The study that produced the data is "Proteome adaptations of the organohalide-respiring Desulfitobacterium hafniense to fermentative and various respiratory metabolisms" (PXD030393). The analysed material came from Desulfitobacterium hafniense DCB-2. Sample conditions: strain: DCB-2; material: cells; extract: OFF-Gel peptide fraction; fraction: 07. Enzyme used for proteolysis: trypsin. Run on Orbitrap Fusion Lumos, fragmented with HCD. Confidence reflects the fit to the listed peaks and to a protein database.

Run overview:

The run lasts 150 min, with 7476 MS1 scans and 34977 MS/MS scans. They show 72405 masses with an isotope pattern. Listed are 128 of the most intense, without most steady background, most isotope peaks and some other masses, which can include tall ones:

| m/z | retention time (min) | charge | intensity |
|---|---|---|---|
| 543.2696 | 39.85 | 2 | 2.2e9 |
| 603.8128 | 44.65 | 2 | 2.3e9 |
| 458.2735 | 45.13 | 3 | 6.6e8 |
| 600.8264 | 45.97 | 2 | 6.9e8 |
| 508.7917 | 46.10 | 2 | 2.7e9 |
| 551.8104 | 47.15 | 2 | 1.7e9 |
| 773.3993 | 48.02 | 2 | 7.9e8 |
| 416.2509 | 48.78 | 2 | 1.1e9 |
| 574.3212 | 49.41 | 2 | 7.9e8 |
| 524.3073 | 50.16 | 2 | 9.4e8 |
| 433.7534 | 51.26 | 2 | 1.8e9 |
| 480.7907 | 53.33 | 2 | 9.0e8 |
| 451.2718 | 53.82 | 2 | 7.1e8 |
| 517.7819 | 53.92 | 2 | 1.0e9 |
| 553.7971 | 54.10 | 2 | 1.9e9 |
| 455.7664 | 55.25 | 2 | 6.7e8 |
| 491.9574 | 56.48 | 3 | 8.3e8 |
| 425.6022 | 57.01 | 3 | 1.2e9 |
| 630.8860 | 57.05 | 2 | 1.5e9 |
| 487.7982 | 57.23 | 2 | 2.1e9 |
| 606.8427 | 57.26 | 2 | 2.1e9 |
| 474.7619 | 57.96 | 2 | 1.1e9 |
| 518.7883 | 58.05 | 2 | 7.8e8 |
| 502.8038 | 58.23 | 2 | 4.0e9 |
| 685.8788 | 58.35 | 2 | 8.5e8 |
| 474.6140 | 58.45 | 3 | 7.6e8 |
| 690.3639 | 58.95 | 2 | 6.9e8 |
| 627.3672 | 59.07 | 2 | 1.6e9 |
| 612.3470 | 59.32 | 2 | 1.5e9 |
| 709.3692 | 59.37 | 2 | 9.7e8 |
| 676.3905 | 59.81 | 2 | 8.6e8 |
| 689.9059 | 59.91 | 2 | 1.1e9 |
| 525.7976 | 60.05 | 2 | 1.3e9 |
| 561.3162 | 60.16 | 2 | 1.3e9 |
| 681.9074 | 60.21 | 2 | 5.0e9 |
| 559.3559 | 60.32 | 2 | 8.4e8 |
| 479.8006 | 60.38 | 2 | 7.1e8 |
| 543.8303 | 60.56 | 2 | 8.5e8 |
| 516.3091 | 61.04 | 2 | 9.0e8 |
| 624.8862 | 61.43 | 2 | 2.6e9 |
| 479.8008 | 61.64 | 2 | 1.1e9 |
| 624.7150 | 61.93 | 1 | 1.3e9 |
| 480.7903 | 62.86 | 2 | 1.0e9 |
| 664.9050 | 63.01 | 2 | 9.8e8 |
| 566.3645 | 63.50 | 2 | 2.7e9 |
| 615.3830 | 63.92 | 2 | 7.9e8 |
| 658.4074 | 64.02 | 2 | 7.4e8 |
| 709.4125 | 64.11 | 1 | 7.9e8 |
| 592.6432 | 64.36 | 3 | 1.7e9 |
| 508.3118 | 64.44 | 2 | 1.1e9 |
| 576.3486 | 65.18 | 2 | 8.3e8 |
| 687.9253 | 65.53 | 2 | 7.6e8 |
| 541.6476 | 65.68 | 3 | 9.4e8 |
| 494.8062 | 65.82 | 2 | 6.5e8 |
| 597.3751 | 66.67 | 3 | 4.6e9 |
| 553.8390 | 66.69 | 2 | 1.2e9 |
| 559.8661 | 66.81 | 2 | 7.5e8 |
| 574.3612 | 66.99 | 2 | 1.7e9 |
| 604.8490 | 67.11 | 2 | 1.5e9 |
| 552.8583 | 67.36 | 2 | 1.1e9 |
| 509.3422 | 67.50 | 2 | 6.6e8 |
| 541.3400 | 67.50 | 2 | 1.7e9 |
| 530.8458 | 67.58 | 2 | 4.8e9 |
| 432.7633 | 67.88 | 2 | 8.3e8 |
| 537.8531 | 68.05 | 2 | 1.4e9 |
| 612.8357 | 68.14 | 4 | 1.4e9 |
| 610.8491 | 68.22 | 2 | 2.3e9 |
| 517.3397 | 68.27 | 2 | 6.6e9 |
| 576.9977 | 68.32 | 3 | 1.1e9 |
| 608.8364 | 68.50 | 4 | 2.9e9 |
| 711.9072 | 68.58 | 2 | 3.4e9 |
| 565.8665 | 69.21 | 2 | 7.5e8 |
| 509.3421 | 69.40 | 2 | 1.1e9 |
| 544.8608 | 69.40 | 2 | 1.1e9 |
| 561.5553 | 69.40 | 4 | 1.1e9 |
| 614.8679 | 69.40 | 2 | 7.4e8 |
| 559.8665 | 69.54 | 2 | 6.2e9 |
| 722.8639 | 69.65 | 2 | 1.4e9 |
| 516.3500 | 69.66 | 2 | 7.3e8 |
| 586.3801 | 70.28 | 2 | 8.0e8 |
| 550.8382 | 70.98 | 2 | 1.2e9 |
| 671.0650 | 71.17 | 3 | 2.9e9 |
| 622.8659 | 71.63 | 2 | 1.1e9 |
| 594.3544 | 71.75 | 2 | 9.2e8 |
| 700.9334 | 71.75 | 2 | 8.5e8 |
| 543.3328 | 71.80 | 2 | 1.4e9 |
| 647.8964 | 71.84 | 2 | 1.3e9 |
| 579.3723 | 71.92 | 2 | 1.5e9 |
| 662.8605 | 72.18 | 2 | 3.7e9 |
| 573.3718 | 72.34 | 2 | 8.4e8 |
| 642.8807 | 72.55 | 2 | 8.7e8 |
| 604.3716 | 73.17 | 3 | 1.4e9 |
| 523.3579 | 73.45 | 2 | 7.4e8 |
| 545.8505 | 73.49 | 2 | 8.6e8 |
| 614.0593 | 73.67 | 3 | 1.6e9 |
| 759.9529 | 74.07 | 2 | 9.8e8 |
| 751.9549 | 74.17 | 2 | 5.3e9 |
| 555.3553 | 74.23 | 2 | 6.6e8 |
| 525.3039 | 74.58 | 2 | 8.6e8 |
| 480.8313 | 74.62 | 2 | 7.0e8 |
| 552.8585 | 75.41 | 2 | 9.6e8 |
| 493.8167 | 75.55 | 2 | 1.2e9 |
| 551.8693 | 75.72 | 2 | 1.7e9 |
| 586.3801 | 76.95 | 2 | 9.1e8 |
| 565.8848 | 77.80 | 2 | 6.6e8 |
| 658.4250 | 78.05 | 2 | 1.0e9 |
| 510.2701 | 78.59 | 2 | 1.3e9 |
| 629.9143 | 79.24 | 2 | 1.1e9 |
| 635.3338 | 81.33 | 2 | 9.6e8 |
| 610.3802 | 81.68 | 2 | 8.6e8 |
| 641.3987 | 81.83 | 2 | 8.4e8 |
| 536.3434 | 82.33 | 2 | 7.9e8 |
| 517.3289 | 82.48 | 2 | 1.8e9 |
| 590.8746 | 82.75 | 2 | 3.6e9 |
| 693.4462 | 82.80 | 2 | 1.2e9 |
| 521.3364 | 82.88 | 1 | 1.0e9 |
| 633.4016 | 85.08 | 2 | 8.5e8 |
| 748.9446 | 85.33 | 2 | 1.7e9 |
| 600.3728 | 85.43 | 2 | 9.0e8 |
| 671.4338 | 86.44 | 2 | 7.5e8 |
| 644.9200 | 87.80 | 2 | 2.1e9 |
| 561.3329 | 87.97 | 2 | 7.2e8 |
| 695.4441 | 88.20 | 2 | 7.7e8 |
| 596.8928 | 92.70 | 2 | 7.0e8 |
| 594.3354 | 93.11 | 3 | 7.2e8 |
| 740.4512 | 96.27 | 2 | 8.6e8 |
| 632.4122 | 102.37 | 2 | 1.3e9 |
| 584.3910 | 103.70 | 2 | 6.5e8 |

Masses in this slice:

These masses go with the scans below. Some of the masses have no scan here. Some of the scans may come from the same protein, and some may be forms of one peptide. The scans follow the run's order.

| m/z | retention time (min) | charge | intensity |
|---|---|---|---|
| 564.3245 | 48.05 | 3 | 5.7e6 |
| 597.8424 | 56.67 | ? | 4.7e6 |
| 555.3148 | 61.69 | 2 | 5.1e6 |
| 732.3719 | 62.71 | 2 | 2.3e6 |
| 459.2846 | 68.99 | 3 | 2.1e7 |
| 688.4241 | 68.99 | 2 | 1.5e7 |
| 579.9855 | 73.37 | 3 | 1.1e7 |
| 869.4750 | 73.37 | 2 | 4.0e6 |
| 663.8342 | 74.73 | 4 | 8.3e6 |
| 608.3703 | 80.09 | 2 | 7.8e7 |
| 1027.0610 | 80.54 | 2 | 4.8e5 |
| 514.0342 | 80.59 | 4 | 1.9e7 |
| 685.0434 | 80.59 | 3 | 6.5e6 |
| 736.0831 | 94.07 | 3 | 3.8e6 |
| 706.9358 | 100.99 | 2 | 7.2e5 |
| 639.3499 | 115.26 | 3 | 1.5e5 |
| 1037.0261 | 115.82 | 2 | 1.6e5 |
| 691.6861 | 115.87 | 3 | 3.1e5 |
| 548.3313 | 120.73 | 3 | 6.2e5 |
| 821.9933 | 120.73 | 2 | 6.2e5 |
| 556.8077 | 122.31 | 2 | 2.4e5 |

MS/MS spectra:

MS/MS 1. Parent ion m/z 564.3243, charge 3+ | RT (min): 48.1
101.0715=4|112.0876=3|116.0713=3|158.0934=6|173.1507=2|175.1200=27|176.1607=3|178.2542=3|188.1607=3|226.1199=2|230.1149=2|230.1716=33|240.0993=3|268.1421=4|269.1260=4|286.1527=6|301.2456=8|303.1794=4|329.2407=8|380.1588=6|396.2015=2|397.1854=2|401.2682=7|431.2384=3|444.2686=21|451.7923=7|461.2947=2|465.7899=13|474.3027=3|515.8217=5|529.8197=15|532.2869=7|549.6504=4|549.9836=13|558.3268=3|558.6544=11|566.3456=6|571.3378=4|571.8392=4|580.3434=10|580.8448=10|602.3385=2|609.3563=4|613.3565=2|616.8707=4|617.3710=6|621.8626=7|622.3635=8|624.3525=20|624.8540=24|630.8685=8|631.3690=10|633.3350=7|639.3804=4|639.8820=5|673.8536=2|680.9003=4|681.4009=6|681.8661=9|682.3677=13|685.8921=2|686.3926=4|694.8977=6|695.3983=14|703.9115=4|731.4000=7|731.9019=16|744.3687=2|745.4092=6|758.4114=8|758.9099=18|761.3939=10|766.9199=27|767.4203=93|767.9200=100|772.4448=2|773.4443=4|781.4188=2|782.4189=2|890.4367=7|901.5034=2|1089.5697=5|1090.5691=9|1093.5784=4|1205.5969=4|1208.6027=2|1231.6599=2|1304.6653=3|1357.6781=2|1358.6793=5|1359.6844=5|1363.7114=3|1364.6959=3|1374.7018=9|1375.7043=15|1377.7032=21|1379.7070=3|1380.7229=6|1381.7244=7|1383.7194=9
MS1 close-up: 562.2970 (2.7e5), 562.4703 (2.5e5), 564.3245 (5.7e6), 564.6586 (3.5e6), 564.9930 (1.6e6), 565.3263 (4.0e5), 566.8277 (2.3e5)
Peptide: (tmt)-VDK(tmt)EQTTQQR
ID confidence: high, 99%
Other contenders: -
Interpreted peaks: 175.12 y1 +R, 303.18 y2 +Q, 431.24 y3 +Q, 532.29 y4 +T, 633.34 y5 +T, 761.39 y6 +Q, 890.44 y7 +E, 624.35 y8^2 +K(tmt), 681.87 y9^2 +D, 329.24 b1 +(tmt)-V, 444.27 b2 +D, 401.27 b3^2 +K(tmt), 465.79 b4^2 +E, 529.82 b5^2 +Q, 580.34 b6^2 +T, 630.87 b7^2 +T, 694.90 b8^2 +Q, 158.09 y1-NH3, 286.15 y2-NH3, 744.37 y6-NH3, 571.34 b6-H2O^2, 621.86 b7-H2O^2, 685.89 b8-H2O^2, 301.25 a1, 558.33 prec-H2O^3, 558.65 prec-NH3^3, 602.34 internal DK(tmt)E, 101.07 immonium Q, 112.09 immonium R-NH3, 230.17 cleaved tag, 571.84 b6-H2O^2+i, 580.84 b6^2+i, 622.36 b7-H2O^2+i, 624.85 y8^2+i, 631.37 b7^2+i, 682.37 y9^2+i

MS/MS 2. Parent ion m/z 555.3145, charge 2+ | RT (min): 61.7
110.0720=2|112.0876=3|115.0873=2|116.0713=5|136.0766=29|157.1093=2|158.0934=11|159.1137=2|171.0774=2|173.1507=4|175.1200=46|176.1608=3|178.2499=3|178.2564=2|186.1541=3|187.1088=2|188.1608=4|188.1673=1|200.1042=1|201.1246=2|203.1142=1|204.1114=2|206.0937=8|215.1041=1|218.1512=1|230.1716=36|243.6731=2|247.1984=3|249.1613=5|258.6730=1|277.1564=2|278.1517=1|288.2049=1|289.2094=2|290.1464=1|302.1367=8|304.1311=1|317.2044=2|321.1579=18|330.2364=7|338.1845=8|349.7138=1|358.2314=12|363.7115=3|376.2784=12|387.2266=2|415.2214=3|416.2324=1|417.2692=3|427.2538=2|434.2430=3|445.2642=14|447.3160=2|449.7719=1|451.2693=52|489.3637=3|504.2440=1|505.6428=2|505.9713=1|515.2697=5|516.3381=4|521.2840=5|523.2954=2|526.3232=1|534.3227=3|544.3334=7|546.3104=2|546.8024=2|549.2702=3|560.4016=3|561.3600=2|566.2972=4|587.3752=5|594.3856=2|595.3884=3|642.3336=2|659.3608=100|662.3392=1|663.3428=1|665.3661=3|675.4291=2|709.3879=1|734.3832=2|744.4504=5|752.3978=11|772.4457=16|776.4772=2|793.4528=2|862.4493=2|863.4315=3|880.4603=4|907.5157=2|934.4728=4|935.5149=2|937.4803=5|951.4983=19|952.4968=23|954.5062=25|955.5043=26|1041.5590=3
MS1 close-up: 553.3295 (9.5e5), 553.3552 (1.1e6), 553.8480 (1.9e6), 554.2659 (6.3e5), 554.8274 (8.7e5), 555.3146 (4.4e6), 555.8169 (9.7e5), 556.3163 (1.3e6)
Peptide: (tmt)-QSVDIYR
ID confidence: high, 99%
Other contenders: -
Interpreted peaks: 175.12 y1 +R, 338.18 y2 +Y, 451.27 y3 +I, 566.30 y4 +D, 665.37 y5 +V, 752.40 y6 +S, 358.23 b1 +(tmt)-Q, 445.26 b2 +S, 544.33 b3 +V, 659.36 b4 +D, 772.45 b5 +I, 935.51 b6 +Y, 157.11 y1-H2O, 158.09 y1-NH3, 321.16 y2-NH3, 434.24 y3-NH3, 549.27 y4-NH3, 734.38 y6-H2O, 427.25 b2-H2O, 526.32 b3-H2O, 642.33 b4-NH3, 330.24 a1, 417.27 a2, 516.34 a3, 744.45 a5, 907.52 a6, 546.31 prec-H2O^2, 546.80 prec-NH3^2, 159.11 internal SV-CO, 187.11 internal SV, 215.10 internal VD, 249.16 internal IY-CO, 277.16 internal IY, 302.14 internal SVD, 415.22 internal SVDI, 112.09 immonium R-NH3, 136.08 immonium Y, 230.17 cleaved tag

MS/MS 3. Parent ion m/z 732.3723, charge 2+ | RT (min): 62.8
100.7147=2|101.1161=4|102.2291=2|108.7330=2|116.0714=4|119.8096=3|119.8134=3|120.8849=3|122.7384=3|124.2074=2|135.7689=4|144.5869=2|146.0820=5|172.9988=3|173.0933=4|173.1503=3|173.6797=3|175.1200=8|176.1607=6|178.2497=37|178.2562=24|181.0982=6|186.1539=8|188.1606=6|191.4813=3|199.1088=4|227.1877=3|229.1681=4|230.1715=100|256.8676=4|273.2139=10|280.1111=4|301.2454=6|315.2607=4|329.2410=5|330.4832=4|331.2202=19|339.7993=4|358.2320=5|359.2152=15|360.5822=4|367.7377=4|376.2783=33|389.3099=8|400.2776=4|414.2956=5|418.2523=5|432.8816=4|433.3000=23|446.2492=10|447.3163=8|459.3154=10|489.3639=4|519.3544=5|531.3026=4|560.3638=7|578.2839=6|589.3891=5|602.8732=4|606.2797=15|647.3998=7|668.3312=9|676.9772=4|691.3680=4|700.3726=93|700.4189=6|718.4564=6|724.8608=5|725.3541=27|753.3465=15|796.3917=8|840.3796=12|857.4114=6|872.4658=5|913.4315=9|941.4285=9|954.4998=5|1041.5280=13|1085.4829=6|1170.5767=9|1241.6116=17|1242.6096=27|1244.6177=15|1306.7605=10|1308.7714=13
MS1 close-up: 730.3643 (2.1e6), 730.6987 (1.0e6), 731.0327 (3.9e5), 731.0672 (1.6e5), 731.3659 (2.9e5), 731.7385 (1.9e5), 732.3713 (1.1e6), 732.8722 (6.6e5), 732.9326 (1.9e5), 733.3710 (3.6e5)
Peptide: (tmt)-ESC(cam)FSTM(ox)K(tmt)
ID confidence: fairly high, 90%
Other contenders: -
Interpreted peaks: 376.28 y1 +K(tmt), 359.22 b1 +(tmt)-E, 446.25 b2 +S, 606.28 b3 +C(cam), 753.35 b4 +F, 840.38 b5 +S, 941.43 b6 +T, 459.32 y2-CH4SO, 560.36 y3-CH4SO, 647.40 y4-CH4SO, 954.50 y6-CH4SO, 1041.53 y7-CH4SO, 331.22 a1, 418.25 a2, 578.28 a3, 725.35 a4, 913.43 a6, 700.37 prec-CH4SO^2, 230.17 cleaved tag

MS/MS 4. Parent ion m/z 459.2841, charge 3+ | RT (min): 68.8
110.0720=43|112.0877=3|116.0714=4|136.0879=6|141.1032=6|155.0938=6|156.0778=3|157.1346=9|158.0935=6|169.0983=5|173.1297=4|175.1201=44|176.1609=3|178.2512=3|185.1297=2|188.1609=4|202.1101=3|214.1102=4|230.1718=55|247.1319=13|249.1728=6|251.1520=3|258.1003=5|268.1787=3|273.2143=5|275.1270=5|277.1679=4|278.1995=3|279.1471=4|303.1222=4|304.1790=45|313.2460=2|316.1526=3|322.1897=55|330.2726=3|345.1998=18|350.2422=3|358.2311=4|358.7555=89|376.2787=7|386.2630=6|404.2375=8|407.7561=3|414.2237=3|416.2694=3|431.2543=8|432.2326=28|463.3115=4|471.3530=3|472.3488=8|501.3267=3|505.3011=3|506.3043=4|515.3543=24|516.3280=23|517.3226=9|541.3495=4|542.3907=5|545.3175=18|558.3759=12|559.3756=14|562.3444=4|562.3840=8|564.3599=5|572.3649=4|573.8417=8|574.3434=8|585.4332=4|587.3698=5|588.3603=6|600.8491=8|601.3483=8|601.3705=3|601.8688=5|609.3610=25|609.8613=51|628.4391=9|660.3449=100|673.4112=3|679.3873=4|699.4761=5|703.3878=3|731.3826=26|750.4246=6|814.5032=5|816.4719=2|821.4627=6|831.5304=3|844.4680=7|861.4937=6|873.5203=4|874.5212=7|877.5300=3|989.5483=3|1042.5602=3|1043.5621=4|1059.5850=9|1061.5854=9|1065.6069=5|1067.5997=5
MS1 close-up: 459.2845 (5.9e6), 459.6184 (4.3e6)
Peptide: (tmt)-DSLDALK(tmt)R
ID confidence: high, 99%
Other contenders: -
Interpreted peaks: 175.12 y1 +R, 358.76 y4^2 +ALK(tmt), 831.53 y5 +D, 416.27 y5^2, 516.33 y7^2 +SL, 345.20 b1 +(tmt)-D, 432.23 b2 +S, 545.32 b3 +L, 660.34 b4 +D, 731.38 b5 +A, 844.47 b6 +L, 601.37 b7^2 +K(tmt), 158.09 y1-NH3, 515.35 y2-NH3, 628.44 y3-NH3, 699.48 y4-NH3, 350.24 y4-NH3^2, 814.50 y5-NH3, 407.76 y5-NH3^2, 414.22 b2-H2O, 404.24 a2, 517.32 a3, 703.39 a5, 816.47 a6, 157.13 internal AL-CO, 185.13 internal AL, 316.15 internal SLD, 471.35 internal LK(tmt), 542.39 internal ALK(tmt), 112.09 immonium R-NH3, 230.17 cleaved tag

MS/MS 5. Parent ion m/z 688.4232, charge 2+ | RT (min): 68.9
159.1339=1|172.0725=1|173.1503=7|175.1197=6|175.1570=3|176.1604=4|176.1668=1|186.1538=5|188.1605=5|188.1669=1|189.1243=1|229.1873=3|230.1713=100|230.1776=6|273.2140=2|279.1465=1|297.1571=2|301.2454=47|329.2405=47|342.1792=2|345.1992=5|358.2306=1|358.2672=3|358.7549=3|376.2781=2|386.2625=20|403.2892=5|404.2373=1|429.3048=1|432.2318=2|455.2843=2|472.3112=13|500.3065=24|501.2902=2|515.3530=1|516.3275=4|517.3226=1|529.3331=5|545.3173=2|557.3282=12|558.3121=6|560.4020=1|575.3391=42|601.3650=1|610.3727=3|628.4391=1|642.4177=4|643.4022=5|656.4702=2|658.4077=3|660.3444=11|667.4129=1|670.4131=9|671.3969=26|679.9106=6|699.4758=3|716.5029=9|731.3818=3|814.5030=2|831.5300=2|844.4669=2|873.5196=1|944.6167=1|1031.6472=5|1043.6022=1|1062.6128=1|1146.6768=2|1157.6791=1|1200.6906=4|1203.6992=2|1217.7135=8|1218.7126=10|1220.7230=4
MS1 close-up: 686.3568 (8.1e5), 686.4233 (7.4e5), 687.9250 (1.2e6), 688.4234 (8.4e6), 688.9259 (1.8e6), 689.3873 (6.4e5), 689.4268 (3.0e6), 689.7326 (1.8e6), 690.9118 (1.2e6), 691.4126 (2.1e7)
Same neutral mass as scan 4, at another charge and at about the same time. Shared peaks include scan 4's b4, b5, b6, b7^2, y1, y4^2, y5 and y7^2.
Peptide: (tmt)-DSLDALK(tmt)R
ID confidence: fairly high, 90%
Other contenders: -
Interpreted peaks: 175.12 y1 +R, 716.50 y4 +ALK(tmt), 358.75 y4^2, 831.53 y5 +D, 944.62 y6 +L, 1031.65 y7 +S, 516.33 y7^2, 345.20 b1 +(tmt)-D, 432.23 b2 +S, 545.32 b3 +L, 660.34 b4 +D, 731.38 b5 +A, 844.47 b6 +L, 601.37 b7^2 +K(tmt), 515.35 y2-NH3, 628.44 y3-NH3, 699.48 y4-NH3, 814.50 y5-NH3, 404.24 a2, 517.32 a3, 679.91 prec-NH3^2, 230.17 cleaved tag

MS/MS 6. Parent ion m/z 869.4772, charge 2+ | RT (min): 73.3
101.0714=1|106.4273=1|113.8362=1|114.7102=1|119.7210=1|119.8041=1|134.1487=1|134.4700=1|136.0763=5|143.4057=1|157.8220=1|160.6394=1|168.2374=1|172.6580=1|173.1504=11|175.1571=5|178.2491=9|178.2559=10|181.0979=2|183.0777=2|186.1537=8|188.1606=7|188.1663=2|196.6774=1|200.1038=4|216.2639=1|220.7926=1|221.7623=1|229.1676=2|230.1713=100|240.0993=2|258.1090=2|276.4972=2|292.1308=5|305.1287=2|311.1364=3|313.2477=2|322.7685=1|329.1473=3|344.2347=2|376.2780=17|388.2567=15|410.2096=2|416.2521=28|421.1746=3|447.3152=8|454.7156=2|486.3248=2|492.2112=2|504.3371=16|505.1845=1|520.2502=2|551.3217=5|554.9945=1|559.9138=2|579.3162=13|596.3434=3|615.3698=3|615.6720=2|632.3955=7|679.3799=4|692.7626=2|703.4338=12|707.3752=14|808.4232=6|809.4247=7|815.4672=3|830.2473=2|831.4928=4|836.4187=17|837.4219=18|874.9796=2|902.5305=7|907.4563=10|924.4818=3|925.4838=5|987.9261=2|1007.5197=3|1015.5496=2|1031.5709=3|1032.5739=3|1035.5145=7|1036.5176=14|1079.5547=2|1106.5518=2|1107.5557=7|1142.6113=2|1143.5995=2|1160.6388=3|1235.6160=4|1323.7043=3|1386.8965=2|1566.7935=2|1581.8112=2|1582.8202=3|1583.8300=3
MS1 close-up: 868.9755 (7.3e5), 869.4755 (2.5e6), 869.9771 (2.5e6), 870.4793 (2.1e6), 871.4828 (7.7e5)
Peptide: (tmt)-WYQEAQAQGAK(tmt)
ID confidence: high, 99%
Other contenders: -
Interpreted peaks: 376.28 y1 +K(tmt), 447.32 y2 +A, 504.34 y3 +G, 632.40 y4 +Q, 703.43 y5 +A, 831.49 y6 +Q, 902.53 y7 +A, 1031.57 y8 +E, 416.25 b1 +(tmt)-W, 579.32 b2 +Y, 707.38 b3 +Q, 836.42 b4 +E, 907.46 b5 +A, 1035.51 b6 +Q, 1106.55 b7 +A, 486.32 y3-H2O, 615.37 y4-NH3, 1142.61 y9-NH3, 388.26 a1, 551.32 a2, 679.38 a3, 808.42 a4, 1007.52 a6, 311.14 internal QEA-H2O, 329.15 internal QEA, 421.17 internal YQE, 492.21 internal YQEA, 101.07 immonium Q, 136.08 immonium Y, 230.17 cleaved tag, 837.42 b4+i, 1032.57 y8+i

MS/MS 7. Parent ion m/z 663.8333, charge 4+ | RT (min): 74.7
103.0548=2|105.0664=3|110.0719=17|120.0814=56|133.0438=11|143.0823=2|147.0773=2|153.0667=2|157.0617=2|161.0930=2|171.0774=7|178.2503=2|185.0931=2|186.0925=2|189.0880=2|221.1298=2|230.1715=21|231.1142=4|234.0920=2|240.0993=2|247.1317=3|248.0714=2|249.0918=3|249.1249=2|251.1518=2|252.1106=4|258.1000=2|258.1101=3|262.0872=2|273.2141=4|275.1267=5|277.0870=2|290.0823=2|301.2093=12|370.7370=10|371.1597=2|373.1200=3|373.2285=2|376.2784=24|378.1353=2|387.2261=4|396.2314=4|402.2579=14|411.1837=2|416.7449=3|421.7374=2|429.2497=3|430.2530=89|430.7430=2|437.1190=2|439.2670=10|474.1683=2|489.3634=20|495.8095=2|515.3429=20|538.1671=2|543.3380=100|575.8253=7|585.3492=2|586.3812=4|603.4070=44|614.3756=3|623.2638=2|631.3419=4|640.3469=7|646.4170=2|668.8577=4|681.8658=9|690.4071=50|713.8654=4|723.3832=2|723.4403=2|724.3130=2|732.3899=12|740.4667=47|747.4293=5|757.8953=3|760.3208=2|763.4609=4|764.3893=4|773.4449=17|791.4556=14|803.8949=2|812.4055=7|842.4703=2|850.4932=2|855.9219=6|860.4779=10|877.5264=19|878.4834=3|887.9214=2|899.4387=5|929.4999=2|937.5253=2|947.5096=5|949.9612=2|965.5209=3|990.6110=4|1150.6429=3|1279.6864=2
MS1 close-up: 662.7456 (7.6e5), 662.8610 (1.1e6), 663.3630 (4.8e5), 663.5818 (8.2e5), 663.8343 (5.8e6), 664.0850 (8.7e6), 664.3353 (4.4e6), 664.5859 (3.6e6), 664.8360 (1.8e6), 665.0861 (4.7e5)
Peptide: (tmt)-AEIFTSSC(cam)TM(ox)EC(cam)LHHNLK(tmt)
ID confidence: high, 99%
Other contenders: -
Interpreted peaks: 376.28 y1 +K(tmt), 489.36 y2 +L, 603.41 y3 +N, 740.47 y4 +H, 370.74 y4^2, 877.53 y5 +H, 439.27 y5^2, 990.61 y6 +L, 495.81 y6^2, 1150.64 y7 +C(cam), 575.83 y7^2, 1279.69 y8 +E, 640.35 y8^2, 713.87 y9^2 +M(ox), 764.39 y10^2 +T, 887.92 y12^2 +SC(cam), 301.21 b1 +(tmt)-A, 430.25 b2 +E, 543.34 b3 +I, 690.41 b4 +F, 791.46 b5 +T, 878.48 b6 +S, 965.52 b7 +S, 586.38 y3-NH3, 723.44 y4-NH3, 631.34 y8-H2O^2, 681.87 y9-CH4SO^2, 732.39 y10-CH4SO^2, 855.92 y12-CH4SO^2, 773.44 b5-H2O, 860.48 b6-H2O, 947.51 b7-H2O, 273.21 a1, 402.26 a2, 515.34 a3, 763.46 a5, 850.49 a6, 937.53 a7, 161.09 internal TS-CO, 171.08 internal TS-H2O, 189.09 internal TS, 221.13 internal FT-CO, 231.11 internal FT-H2O, 234.09 internal C(cam)T-CO, 247.13 internal HH-CO, 248.07 internal SC(cam), 249.09 internal TM(ox), 249.12 internal FT, 251.15 internal LH, 252.11 internal HN, 262.09 internal C(cam)T, 275.13 internal HH, 277.09 internal M(ox)E, 290.08 internal EC(cam), 378.14 internal TM(ox)E, 411.18 internal C(cam)LH, 437.12 internal M(ox)EC(cam), 538.17 internal C(cam)TM(ox)E, 110.07 immonium H, 120.08 immonium F, 133.04 immonium C(cam), 230.17 cleaved tag

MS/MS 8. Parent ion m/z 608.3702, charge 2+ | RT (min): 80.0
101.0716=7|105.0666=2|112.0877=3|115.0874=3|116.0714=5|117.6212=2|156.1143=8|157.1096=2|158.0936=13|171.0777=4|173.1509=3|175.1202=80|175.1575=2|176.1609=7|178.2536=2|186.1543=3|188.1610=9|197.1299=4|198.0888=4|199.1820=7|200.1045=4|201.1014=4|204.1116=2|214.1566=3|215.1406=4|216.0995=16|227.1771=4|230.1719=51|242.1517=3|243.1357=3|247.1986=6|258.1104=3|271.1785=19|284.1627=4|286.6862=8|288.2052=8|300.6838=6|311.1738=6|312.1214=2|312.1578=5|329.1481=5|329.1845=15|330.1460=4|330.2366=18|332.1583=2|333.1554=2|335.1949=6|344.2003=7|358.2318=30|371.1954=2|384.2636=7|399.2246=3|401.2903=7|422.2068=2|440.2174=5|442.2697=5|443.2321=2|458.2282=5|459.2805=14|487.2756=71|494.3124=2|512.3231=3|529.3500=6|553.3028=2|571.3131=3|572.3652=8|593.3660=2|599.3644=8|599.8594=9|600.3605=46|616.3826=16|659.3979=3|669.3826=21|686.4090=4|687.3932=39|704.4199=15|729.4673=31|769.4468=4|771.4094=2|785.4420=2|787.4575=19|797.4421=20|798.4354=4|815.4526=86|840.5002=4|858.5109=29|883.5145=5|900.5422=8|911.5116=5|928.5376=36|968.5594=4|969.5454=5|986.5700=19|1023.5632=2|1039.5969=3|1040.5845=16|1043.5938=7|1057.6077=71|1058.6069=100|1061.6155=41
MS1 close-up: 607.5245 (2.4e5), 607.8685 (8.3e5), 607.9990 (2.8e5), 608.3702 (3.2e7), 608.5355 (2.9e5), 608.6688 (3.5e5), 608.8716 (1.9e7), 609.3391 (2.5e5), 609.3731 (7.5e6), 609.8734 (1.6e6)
Peptide: (tmt)-QEISQLIR
ID confidence: high, 99%
Other contenders: -
Interpreted peaks: 175.12 y1 +R, 288.21 y2 +I, 401.29 y3 +L, 529.35 y4 +Q, 616.38 y5 +S, 729.47 y6 +I, 858.51 y7 +E, 358.23 b1 +(tmt)-Q, 487.28 b2 +E, 600.36 b3 +I, 687.39 b4 +S, 815.45 b5 +Q, 928.54 b6 +L, 157.11 y1-H2O, 158.09 y1-NH3, 271.18 y2-NH3, 384.26 y3-NH3, 512.32 y4-NH3, 840.50 y7-H2O, 669.38 b4-H2O, 797.44 b5-H2O, 911.51 b6-NH3, 330.24 a1, 459.28 a2, 572.37 a3, 659.40 a4, 787.46 a5, 900.54 a6, 599.36 prec-H2O^2, 599.86 prec-NH3^2, 198.09 internal SQ-H2O, 199.18 internal LI-CO, 214.16 internal QL-CO, 215.14 internal EI-CO, 216.10 internal SQ, 227.18 internal LI, 242.15 internal QL, 243.14 internal EI, 311.17 internal ISQ-H2O, 329.18 internal ISQ, 442.27 internal ISQL, 458.23 internal EISQ, 101.07 immonium Q, 112.09 immonium R-NH3, 230.17 cleaved tag

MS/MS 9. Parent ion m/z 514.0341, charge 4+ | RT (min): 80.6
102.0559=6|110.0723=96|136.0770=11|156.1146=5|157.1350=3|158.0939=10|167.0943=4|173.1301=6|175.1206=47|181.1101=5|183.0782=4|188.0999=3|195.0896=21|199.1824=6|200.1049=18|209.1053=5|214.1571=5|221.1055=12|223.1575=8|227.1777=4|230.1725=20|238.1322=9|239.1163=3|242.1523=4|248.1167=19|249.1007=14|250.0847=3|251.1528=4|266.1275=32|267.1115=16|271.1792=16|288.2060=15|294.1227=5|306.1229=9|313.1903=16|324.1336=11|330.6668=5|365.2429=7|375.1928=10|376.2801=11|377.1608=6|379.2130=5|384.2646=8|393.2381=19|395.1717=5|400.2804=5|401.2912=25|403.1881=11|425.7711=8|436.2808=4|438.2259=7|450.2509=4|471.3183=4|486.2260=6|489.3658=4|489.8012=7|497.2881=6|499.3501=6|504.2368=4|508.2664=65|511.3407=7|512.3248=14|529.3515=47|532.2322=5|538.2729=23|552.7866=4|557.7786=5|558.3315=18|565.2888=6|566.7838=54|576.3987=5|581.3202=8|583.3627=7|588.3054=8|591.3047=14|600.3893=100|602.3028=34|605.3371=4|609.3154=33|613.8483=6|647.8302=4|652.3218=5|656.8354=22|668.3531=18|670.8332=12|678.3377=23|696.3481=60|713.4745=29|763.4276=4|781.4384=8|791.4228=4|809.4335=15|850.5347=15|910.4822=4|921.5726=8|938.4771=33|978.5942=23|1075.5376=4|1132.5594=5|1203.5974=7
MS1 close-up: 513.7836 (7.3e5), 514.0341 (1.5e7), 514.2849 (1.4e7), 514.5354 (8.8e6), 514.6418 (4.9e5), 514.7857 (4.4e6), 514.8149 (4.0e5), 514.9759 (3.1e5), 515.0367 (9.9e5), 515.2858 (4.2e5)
Peptide: (tmt)-YDTSIEHGAHIAQLLR
ID confidence: high, 99%
Other contenders: -
Interpreted peaks: 175.12 y1 +R, 288.21 y2 +L, 401.29 y3 +L, 529.35 y4 +Q, 600.39 y5 +A, 713.47 y6 +I, 850.53 y7 +H, 425.77 y7^2, 921.57 y8 +A, 978.59 y9 +G, 489.80 y9^2, 558.33 y10^2 +H, 393.24 b1 +(tmt)-Y, 508.27 b2 +D, 609.32 b3 +T, 696.35 b4 +S, 809.43 b5 +I, 938.48 b6 +E, 1075.54 b7 +H, 538.27 b7^2, 1132.56 b8 +G, 566.78 b8^2, 1203.60 b9 +A, 602.30 b9^2, 670.83 b10^2 +H, 158.09 y1-NH3, 271.18 y2-NH3, 384.26 y3-NH3, 511.34 y4-H2O, 512.32 y4-NH3, 583.36 y5-NH3, 613.85 y11-H2O^2, 591.30 b3-H2O, 678.34 b4-H2O, 791.42 b5-H2O, 557.78 b8-H2O^2, 365.24 a1, 581.32 a3, 668.35 a4, 781.44 a5, 910.48 a6, 167.09 internal HG-CO, 181.11 internal AH-CO, 195.09 internal HG, 199.18 internal LL-CO, 200.10 internal AQ, 209.11 internal AH, 214.16 internal QL-CO, 223.16 internal HI-CO, 227.18 internal LL, 239.12 internal EH-CO, 242.15 internal QL, 249.10 internal EH-H2O, 251.15 internal HI, 266.13 internal HGA, 267.11 internal EH, 306.12 internal EHG-H2O, 313.19 internal IAQ, 324.13 internal EHG, 379.21 internal GAHI, 395.17 internal EHGA, 403.19 internal HGAH, 450.25 internal HIAQ, 102.06 immonium E, 110.07 immonium H, 136.08 immonium Y, 230.17 cleaved tag

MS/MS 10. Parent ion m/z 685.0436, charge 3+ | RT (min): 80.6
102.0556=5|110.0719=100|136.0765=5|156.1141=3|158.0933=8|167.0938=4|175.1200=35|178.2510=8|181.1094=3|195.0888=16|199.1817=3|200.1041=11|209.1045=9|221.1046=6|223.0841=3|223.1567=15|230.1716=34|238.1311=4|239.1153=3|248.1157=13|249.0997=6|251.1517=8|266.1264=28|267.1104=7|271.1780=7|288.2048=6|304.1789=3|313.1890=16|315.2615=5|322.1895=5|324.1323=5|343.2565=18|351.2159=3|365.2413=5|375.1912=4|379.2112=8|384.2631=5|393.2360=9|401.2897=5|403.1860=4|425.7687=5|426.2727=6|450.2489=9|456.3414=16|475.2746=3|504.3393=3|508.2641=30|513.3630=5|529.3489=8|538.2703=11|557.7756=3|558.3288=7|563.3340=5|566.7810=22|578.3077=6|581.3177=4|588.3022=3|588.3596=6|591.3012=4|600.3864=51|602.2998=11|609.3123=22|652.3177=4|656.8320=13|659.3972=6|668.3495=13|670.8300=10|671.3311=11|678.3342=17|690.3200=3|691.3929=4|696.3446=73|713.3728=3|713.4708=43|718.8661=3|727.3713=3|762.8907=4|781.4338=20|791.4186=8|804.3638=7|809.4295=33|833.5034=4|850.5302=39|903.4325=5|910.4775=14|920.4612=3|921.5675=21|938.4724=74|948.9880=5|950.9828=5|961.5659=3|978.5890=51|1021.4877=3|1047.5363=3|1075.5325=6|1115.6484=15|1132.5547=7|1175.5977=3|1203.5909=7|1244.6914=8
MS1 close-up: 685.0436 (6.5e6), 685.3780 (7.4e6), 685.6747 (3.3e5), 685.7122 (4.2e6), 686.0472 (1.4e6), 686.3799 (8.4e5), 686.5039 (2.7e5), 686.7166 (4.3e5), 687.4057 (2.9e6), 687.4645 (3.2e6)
The same neutral mass as scan 9, at another charge and at about the same time. Recurring here: that scan's y4, y5, y6, y7, y7^2, y8, y9 and y10^2.
Peptide: (tmt)-YDTSIEHGAHIAQLLR
ID confidence: high, 99%
Other contenders: -
Interpreted peaks: 175.12 y1 +R, 288.20 y2 +L, 401.29 y3 +L, 529.35 y4 +Q, 600.39 y5 +A, 713.47 y6 +I, 850.53 y7 +H, 425.77 y7^2, 921.57 y8 +A, 978.59 y9 +G, 1115.65 y10 +H, 558.33 y10^2, 1244.69 y11 +E, 393.24 b1 +(tmt)-Y, 508.26 b2 +D, 609.31 b3 +T, 696.34 b4 +S, 809.43 b5 +I, 938.47 b6 +E, 1075.53 b7 +H, 538.27 b7^2, 1132.55 b8 +G, 566.78 b8^2, 1203.59 b9 +A, 602.30 b9^2, 670.83 b10^2 +H, 727.37 b11^2 +I, 762.89 b12^2 +A, 158.09 y1-NH3, 271.18 y2-NH3, 384.26 y3-NH3, 833.50 y7-NH3, 961.57 y9-NH3, 591.30 b3-H2O, 678.33 b4-H2O, 791.42 b5-H2O, 920.46 b6-H2O, 557.78 b8-H2O^2, 365.24 a1, 581.32 a3, 668.35 a4, 781.43 a5, 910.48 a6, 1047.54 a7, 1175.60 a9, 167.09 internal HG-CO, 181.11 internal AH-CO, 195.09 internal HG, 200.10 internal AQ, 209.10 internal AH, 223.16 internal HI-CO, 239.12 internal EH-CO, 249.10 internal EH-H2O, 251.15 internal HI, 266.13 internal HGA, 267.11 internal EH, 313.19 internal IAQ, 322.19 internal AHI, 324.13 internal EHG, 379.21 internal GAHI, 403.19 internal HGAH, 426.27 internal IAQL, 450.25 internal HIAQ, 102.06 immonium E, 110.07 immonium H, 136.08 immonium Y, 230.17 cleaved tag, 671.33 b10^2+i

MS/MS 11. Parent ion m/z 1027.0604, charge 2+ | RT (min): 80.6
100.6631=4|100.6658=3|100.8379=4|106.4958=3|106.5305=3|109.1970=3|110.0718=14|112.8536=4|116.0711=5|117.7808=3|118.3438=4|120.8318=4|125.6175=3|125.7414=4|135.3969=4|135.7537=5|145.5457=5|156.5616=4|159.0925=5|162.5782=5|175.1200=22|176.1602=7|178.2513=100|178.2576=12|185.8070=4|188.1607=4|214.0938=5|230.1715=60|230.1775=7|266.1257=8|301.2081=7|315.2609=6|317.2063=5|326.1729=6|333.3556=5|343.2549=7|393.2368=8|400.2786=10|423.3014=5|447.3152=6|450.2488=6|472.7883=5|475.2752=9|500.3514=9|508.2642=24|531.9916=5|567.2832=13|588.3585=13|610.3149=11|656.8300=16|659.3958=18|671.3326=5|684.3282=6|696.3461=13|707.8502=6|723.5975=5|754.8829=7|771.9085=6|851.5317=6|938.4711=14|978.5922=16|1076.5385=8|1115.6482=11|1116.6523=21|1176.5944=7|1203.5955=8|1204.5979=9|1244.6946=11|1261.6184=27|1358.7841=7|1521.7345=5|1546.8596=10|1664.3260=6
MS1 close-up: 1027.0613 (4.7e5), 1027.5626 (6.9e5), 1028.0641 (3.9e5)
Same neutral mass as scan 9, at another charge and at about the same time. Shared peaks include that scan's b1, b2, b4, b6, b9, y1 and y9.
Peptide: (tmt)-YDTSIEHGAHIAQLLR
ID confidence: high, 99%
Other contenders: -
Interpreted peaks: 175.12 y1 +R, 978.59 y9, 1115.65 y10 +H, 1244.69 y11 +E, 393.24 b1 +(tmt)-Y, 508.26 b2 +D, 696.35 b4 +TS, 938.47 b6 +IE, 1203.60 b9 +HGA, 110.07 immonium H, 230.17 cleaved tag, 1204.60 b9+i

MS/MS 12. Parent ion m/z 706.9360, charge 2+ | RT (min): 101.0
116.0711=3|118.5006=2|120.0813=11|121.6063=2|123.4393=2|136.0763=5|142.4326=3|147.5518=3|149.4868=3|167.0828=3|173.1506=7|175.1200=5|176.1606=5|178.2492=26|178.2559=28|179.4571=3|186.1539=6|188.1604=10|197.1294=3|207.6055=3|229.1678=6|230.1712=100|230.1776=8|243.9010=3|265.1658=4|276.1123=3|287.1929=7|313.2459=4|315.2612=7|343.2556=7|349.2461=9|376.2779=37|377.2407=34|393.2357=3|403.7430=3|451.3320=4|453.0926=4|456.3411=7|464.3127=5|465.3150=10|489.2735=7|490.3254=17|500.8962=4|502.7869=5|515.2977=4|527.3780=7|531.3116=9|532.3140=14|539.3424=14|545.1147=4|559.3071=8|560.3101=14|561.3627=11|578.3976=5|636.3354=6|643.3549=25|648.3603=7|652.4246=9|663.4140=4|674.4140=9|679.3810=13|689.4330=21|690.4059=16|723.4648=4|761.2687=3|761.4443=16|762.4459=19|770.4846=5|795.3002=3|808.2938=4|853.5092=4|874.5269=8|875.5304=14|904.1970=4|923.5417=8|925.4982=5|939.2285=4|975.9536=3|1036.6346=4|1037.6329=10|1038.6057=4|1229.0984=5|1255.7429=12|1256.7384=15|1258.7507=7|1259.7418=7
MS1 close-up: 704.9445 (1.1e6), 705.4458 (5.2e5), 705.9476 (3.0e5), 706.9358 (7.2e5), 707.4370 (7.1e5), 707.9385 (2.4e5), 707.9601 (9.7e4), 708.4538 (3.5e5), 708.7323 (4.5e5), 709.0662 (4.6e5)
Peptide: (tmt)-FLAEAIYK(tmt)
ID confidence: high, 99%
Other contenders: -
Interpreted peaks: 376.28 y1 +K(tmt), 539.34 y2 +Y, 652.42 y3 +I, 723.46 y4 +A, 923.54 y6 +AE, 1036.63 y7 +L, 377.24 b1 +(tmt)-F, 490.33 b2 +L, 561.36 b3 +A, 690.41 b4 +E, 761.44 b5 +A, 874.53 b6 +I, 349.25 a1, 120.08 immonium F, 136.08 immonium Y, 230.17 cleaved tag

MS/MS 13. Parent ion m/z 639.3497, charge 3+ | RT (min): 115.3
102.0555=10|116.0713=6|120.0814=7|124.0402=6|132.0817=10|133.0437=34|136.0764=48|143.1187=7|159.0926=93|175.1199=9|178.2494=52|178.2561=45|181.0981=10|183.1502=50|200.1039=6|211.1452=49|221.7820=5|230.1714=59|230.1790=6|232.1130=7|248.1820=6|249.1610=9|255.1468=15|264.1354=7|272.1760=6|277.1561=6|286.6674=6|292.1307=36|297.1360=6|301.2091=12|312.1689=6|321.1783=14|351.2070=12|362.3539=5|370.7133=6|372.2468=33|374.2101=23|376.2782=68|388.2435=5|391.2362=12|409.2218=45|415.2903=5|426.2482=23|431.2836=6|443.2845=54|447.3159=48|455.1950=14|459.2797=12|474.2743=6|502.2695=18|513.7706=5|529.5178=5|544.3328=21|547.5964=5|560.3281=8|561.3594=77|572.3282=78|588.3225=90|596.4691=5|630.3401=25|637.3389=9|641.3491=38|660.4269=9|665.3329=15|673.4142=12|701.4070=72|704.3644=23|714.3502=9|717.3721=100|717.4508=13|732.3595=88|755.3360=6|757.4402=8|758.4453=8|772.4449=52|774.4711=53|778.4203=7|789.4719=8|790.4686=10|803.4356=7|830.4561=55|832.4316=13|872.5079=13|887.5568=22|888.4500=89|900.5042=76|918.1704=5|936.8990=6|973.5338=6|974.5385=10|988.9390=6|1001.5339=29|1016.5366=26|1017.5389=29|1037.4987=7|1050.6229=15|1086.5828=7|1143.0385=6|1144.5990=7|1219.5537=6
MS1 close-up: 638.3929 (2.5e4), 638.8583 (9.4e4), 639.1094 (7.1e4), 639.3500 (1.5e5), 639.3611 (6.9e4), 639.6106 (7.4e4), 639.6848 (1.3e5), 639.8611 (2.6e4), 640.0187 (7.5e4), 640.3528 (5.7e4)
Peptide: (tmt)-GTAELAQWISGFPGPR
ID confidence: high, 99%
Other contenders: -
Interpreted peaks: 175.12 y1 +R, 272.18 y2 +P, 426.25 y4 +PG, 630.34 y6 +GF, 717.37 y7 +S, 830.46 y8 +I, 1016.54 y9 +W, 1144.60 y10 +Q, 388.24 b2 +(tmt)-GT, 459.28 b3 +A, 588.32 b4 +E, 701.41 b5 +L, 772.44 b6 +A, 900.50 b7 +Q, 1086.58 b8 +W, 255.15 y2-NH3, 312.17 y3-NH3, 409.22 y4-NH3, 431.28 a3, 560.33 a4, 673.41 a5, 872.51 a7, 292.13 internal SGF, 102.06 immonium E, 120.08 immonium F, 159.09 immonium W, 230.17 cleaved tag, 1017.54 y9+i
Further peaks fit a co-eluting peptide: (tmt)-AAAEC(cam)VGLPLYQYLGGVNAK(tmt) (4+, m/z 638.86): 372.25 b2, 376.28 y1, 443.28 b3, 447.32 y2, 561.36 y3, 572.33 b4, 660.43 y4, 717.45 y5, 732.36 b5, 774.47 y6, 887.56 y7, 888.45 b7, 1001.53 b8, 1050.62 y8

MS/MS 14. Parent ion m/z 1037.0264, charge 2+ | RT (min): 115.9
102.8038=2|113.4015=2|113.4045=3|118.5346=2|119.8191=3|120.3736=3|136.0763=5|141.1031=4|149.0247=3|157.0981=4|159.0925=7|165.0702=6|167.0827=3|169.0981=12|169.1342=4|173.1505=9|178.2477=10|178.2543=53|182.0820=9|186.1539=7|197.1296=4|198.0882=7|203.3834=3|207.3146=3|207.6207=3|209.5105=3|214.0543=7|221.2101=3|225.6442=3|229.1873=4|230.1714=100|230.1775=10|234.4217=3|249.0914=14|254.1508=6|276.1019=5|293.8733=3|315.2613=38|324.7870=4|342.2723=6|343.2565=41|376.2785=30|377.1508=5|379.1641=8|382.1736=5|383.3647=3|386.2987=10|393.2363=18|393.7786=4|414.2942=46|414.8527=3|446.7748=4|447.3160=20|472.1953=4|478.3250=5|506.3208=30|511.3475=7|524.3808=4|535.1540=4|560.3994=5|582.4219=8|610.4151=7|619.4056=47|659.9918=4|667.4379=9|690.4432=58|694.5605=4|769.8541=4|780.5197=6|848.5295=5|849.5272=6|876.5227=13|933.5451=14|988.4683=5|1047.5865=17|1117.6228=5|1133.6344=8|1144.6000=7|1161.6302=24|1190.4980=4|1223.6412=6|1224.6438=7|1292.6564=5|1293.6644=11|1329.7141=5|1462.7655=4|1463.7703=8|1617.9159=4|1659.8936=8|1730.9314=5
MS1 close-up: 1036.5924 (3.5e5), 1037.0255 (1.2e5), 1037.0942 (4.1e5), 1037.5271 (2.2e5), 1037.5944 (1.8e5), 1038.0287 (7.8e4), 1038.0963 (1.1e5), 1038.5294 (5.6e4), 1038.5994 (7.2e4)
Peptide: (tmt)-YLLAWGNNPAVTM(ox)QSY
ID confidence: high, 99%
Other contenders: -
Interpreted peaks: 182.08 y1 +Y, 393.24 b1 +(tmt)-Y, 506.32 b2 +L, 619.41 b3 +L, 690.44 b4 +A, 876.52 b5 +W, 933.55 b6 +G, 1047.59 b7 +N, 1161.63 b8 +N, 1329.71 b10 +PA, 379.16 y3-H2O, 1144.60 b8-NH3, 478.33 a2, 848.53 a5, 1133.63 a8, 377.15 internal TM(ox)Q, 472.20 internal WGNN, 136.08 immonium Y, 159.09 immonium W, 230.17 cleaved tag

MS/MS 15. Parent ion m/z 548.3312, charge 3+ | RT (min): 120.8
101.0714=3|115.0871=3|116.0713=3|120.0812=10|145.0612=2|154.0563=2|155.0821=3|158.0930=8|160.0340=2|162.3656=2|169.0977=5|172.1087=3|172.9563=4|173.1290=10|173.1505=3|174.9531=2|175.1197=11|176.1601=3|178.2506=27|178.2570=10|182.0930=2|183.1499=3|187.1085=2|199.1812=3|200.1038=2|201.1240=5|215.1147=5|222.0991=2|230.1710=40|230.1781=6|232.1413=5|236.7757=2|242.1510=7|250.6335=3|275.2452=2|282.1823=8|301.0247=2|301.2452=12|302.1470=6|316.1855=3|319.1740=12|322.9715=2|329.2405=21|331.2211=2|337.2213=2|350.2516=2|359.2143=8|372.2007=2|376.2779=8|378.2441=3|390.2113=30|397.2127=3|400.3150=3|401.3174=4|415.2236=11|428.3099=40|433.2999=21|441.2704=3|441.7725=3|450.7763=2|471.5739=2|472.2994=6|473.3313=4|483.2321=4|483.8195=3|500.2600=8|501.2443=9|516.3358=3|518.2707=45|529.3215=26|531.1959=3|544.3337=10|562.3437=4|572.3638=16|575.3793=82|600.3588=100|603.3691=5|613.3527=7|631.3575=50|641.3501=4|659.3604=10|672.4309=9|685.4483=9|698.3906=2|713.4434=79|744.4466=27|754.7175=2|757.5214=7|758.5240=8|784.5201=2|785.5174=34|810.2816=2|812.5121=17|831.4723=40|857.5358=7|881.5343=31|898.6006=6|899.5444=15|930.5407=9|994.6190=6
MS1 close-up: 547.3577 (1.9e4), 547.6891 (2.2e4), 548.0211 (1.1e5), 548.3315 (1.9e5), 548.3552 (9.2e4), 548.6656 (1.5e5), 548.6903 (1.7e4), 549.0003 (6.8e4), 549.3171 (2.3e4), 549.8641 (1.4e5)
Peptide: (tmt)-ELGALVSLLQASGR
ID confidence: high, 99%
Other contenders: -
Interpreted peaks: 175.12 y1 +R, 232.14 y2 +G, 319.17 y3 +S, 390.21 y4 +A, 518.27 y5 +Q, 631.36 y6 +L, 744.45 y7 +L, 831.47 y8 +S, 930.54 y9 +V, 359.21 b1 +(tmt)-E, 472.30 b2 +L, 529.32 b3 +G, 600.36 b4 +A, 713.44 b5 +L, 812.51 b6 +V, 899.54 b7 +S, 158.09 y1-NH3, 215.11 y2-NH3, 302.15 y3-NH3, 372.20 y4-H2O, 500.26 y5-H2O, 501.24 y5-NH3, 250.63 y5-H2O^2, 881.53 b7-H2O, 994.62 b8-H2O, 331.22 a1, 572.36 a4, 685.45 a5, 784.52 a6, 145.06 internal SG, 169.10 internal VS-H2O, 172.11 internal QA-CO, 173.13 internal SL-CO, 187.11 internal VS, 200.10 internal QA, 201.12 internal SL, 242.15 internal LQ, 101.07 immonium Q, 230.17 cleaved tag

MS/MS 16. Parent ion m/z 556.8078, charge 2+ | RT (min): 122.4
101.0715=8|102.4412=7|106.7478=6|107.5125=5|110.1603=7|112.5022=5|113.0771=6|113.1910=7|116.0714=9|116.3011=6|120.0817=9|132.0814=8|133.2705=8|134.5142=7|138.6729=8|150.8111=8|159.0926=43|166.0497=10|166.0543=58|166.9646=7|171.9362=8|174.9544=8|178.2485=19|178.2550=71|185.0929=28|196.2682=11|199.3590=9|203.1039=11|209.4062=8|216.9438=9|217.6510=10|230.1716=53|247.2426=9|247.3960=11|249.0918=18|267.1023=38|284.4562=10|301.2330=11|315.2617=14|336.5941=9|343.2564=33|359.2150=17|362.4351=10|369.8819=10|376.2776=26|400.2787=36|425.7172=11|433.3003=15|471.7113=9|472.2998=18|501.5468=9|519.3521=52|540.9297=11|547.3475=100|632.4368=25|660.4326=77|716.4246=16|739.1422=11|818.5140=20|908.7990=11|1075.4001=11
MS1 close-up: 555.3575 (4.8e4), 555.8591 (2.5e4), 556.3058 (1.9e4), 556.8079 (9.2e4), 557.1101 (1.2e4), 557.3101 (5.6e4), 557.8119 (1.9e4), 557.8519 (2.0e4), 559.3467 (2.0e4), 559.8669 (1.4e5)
Peptide: (tmt)-IGFLWTM(ox)
ID confidence: high, 99%
Other contenders: -
Interpreted peaks: 166.05 y1 +M(ox), 267.10 y2 +T, 343.26 b1 +(tmt)-I, 400.28 b2 +G, 547.35 b3 +F, 660.43 b4 +L, 203.10 y2-CH4SO, 249.09 y2-H2O, 315.26 a1, 519.35 a3, 632.44 a4, 120.08 immonium F, 159.09 immonium W, 230.17 cleaved tag

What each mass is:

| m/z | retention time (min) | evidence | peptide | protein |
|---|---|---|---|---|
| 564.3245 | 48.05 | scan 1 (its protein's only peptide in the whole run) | (tmt)-VDK(tmt)EQTTQQR | Transcriptional regulator, TetR family (B8FXM8) (rests on one peptide) |
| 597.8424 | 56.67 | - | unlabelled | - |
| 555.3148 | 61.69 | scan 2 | (tmt)-QSVDIYR | CRISPR-associated HD domain protein (B8FSK9) |
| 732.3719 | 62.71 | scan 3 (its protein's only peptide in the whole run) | (tmt)-ESC(cam)FSTM(ox)K(tmt) | TRAP dicarboxylate transporter, DctM subunit (B8G185) (rests on one peptide) |
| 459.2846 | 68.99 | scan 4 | (tmt)-DSLDALK(tmt)R | rbfA |
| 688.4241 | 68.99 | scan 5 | (tmt)-DSLDALK(tmt)R | rbfA |
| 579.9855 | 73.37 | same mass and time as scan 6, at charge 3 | (tmt)-WYQEAQAQGAK(tmt) | Molybdopterin oxidoreductase (B8FQ28) |
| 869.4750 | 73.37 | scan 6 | (tmt)-WYQEAQAQGAK(tmt) | Molybdopterin oxidoreductase (B8FQ28) |
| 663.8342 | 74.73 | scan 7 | (tmt)-AEIFTSSC(cam)TM(ox)EC(cam)LHHNLK(tmt) | Molybdopterin oxidoreductase (B8FQ28) |
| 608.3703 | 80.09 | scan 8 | (tmt)-QEISQLIR | rbfA |
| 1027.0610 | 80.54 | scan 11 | (tmt)-YDTSIEHGAHIAQLLR | rbfA |
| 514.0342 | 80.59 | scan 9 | (tmt)-YDTSIEHGAHIAQLLR | rbfA |
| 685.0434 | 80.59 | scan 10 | (tmt)-YDTSIEHGAHIAQLLR | rbfA |
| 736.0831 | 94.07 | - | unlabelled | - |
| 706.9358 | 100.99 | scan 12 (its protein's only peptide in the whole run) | (tmt)-FLAEAIYK(tmt) | DNA polymerase beta domain protein region (B8FTB2) (rests on one peptide) |
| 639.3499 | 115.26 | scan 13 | (tmt)-GTAELAQWISGFPGPR | CRISPR-associated HD domain protein (B8FSK9) |
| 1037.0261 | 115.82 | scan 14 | (tmt)-YLLAWGNNPAVTM(ox)QSY | Molybdopterin oxidoreductase (B8FQ28) |
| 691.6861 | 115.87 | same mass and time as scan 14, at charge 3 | (tmt)-YLLAWGNNPAVTM(ox)QSY | Molybdopterin oxidoreductase (B8FQ28) |
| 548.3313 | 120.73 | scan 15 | (tmt)-ELGALVSLLQASGR | CRISPR-associated HD domain protein (B8FSK9) |
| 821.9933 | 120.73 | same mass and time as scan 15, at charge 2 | (tmt)-ELGALVSLLQASGR | CRISPR-associated HD domain protein (B8FSK9) |
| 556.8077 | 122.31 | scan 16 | (tmt)-IGFLWTM(ox) | Molybdopterin oxidoreductase (B8FQ28) |

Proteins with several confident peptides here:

- Scans 2, 13 and 15: 3 peptides of CRISPR-associated HD domain protein (Dhaf_2186, B8FSK9). These scans cover residues 288-294, 451-466 and 545-558 of its 729 residues.
- Scans 4, 5, 8, 9, 10 and 11: 3 peptides of Ribosome-binding factor A (rbfA, B8FR05). These scans cover residues 15-22, 62-69 and 94-109 of its 125 residues.
- Scans 6, 7, 14 and 16: 4 peptides of Molybdopterin oxidoreductase (Dhaf_3471, B8FQ28). These scans cover residues 50-67, 211-226, 229-239 and 475-481 of its 778 residues.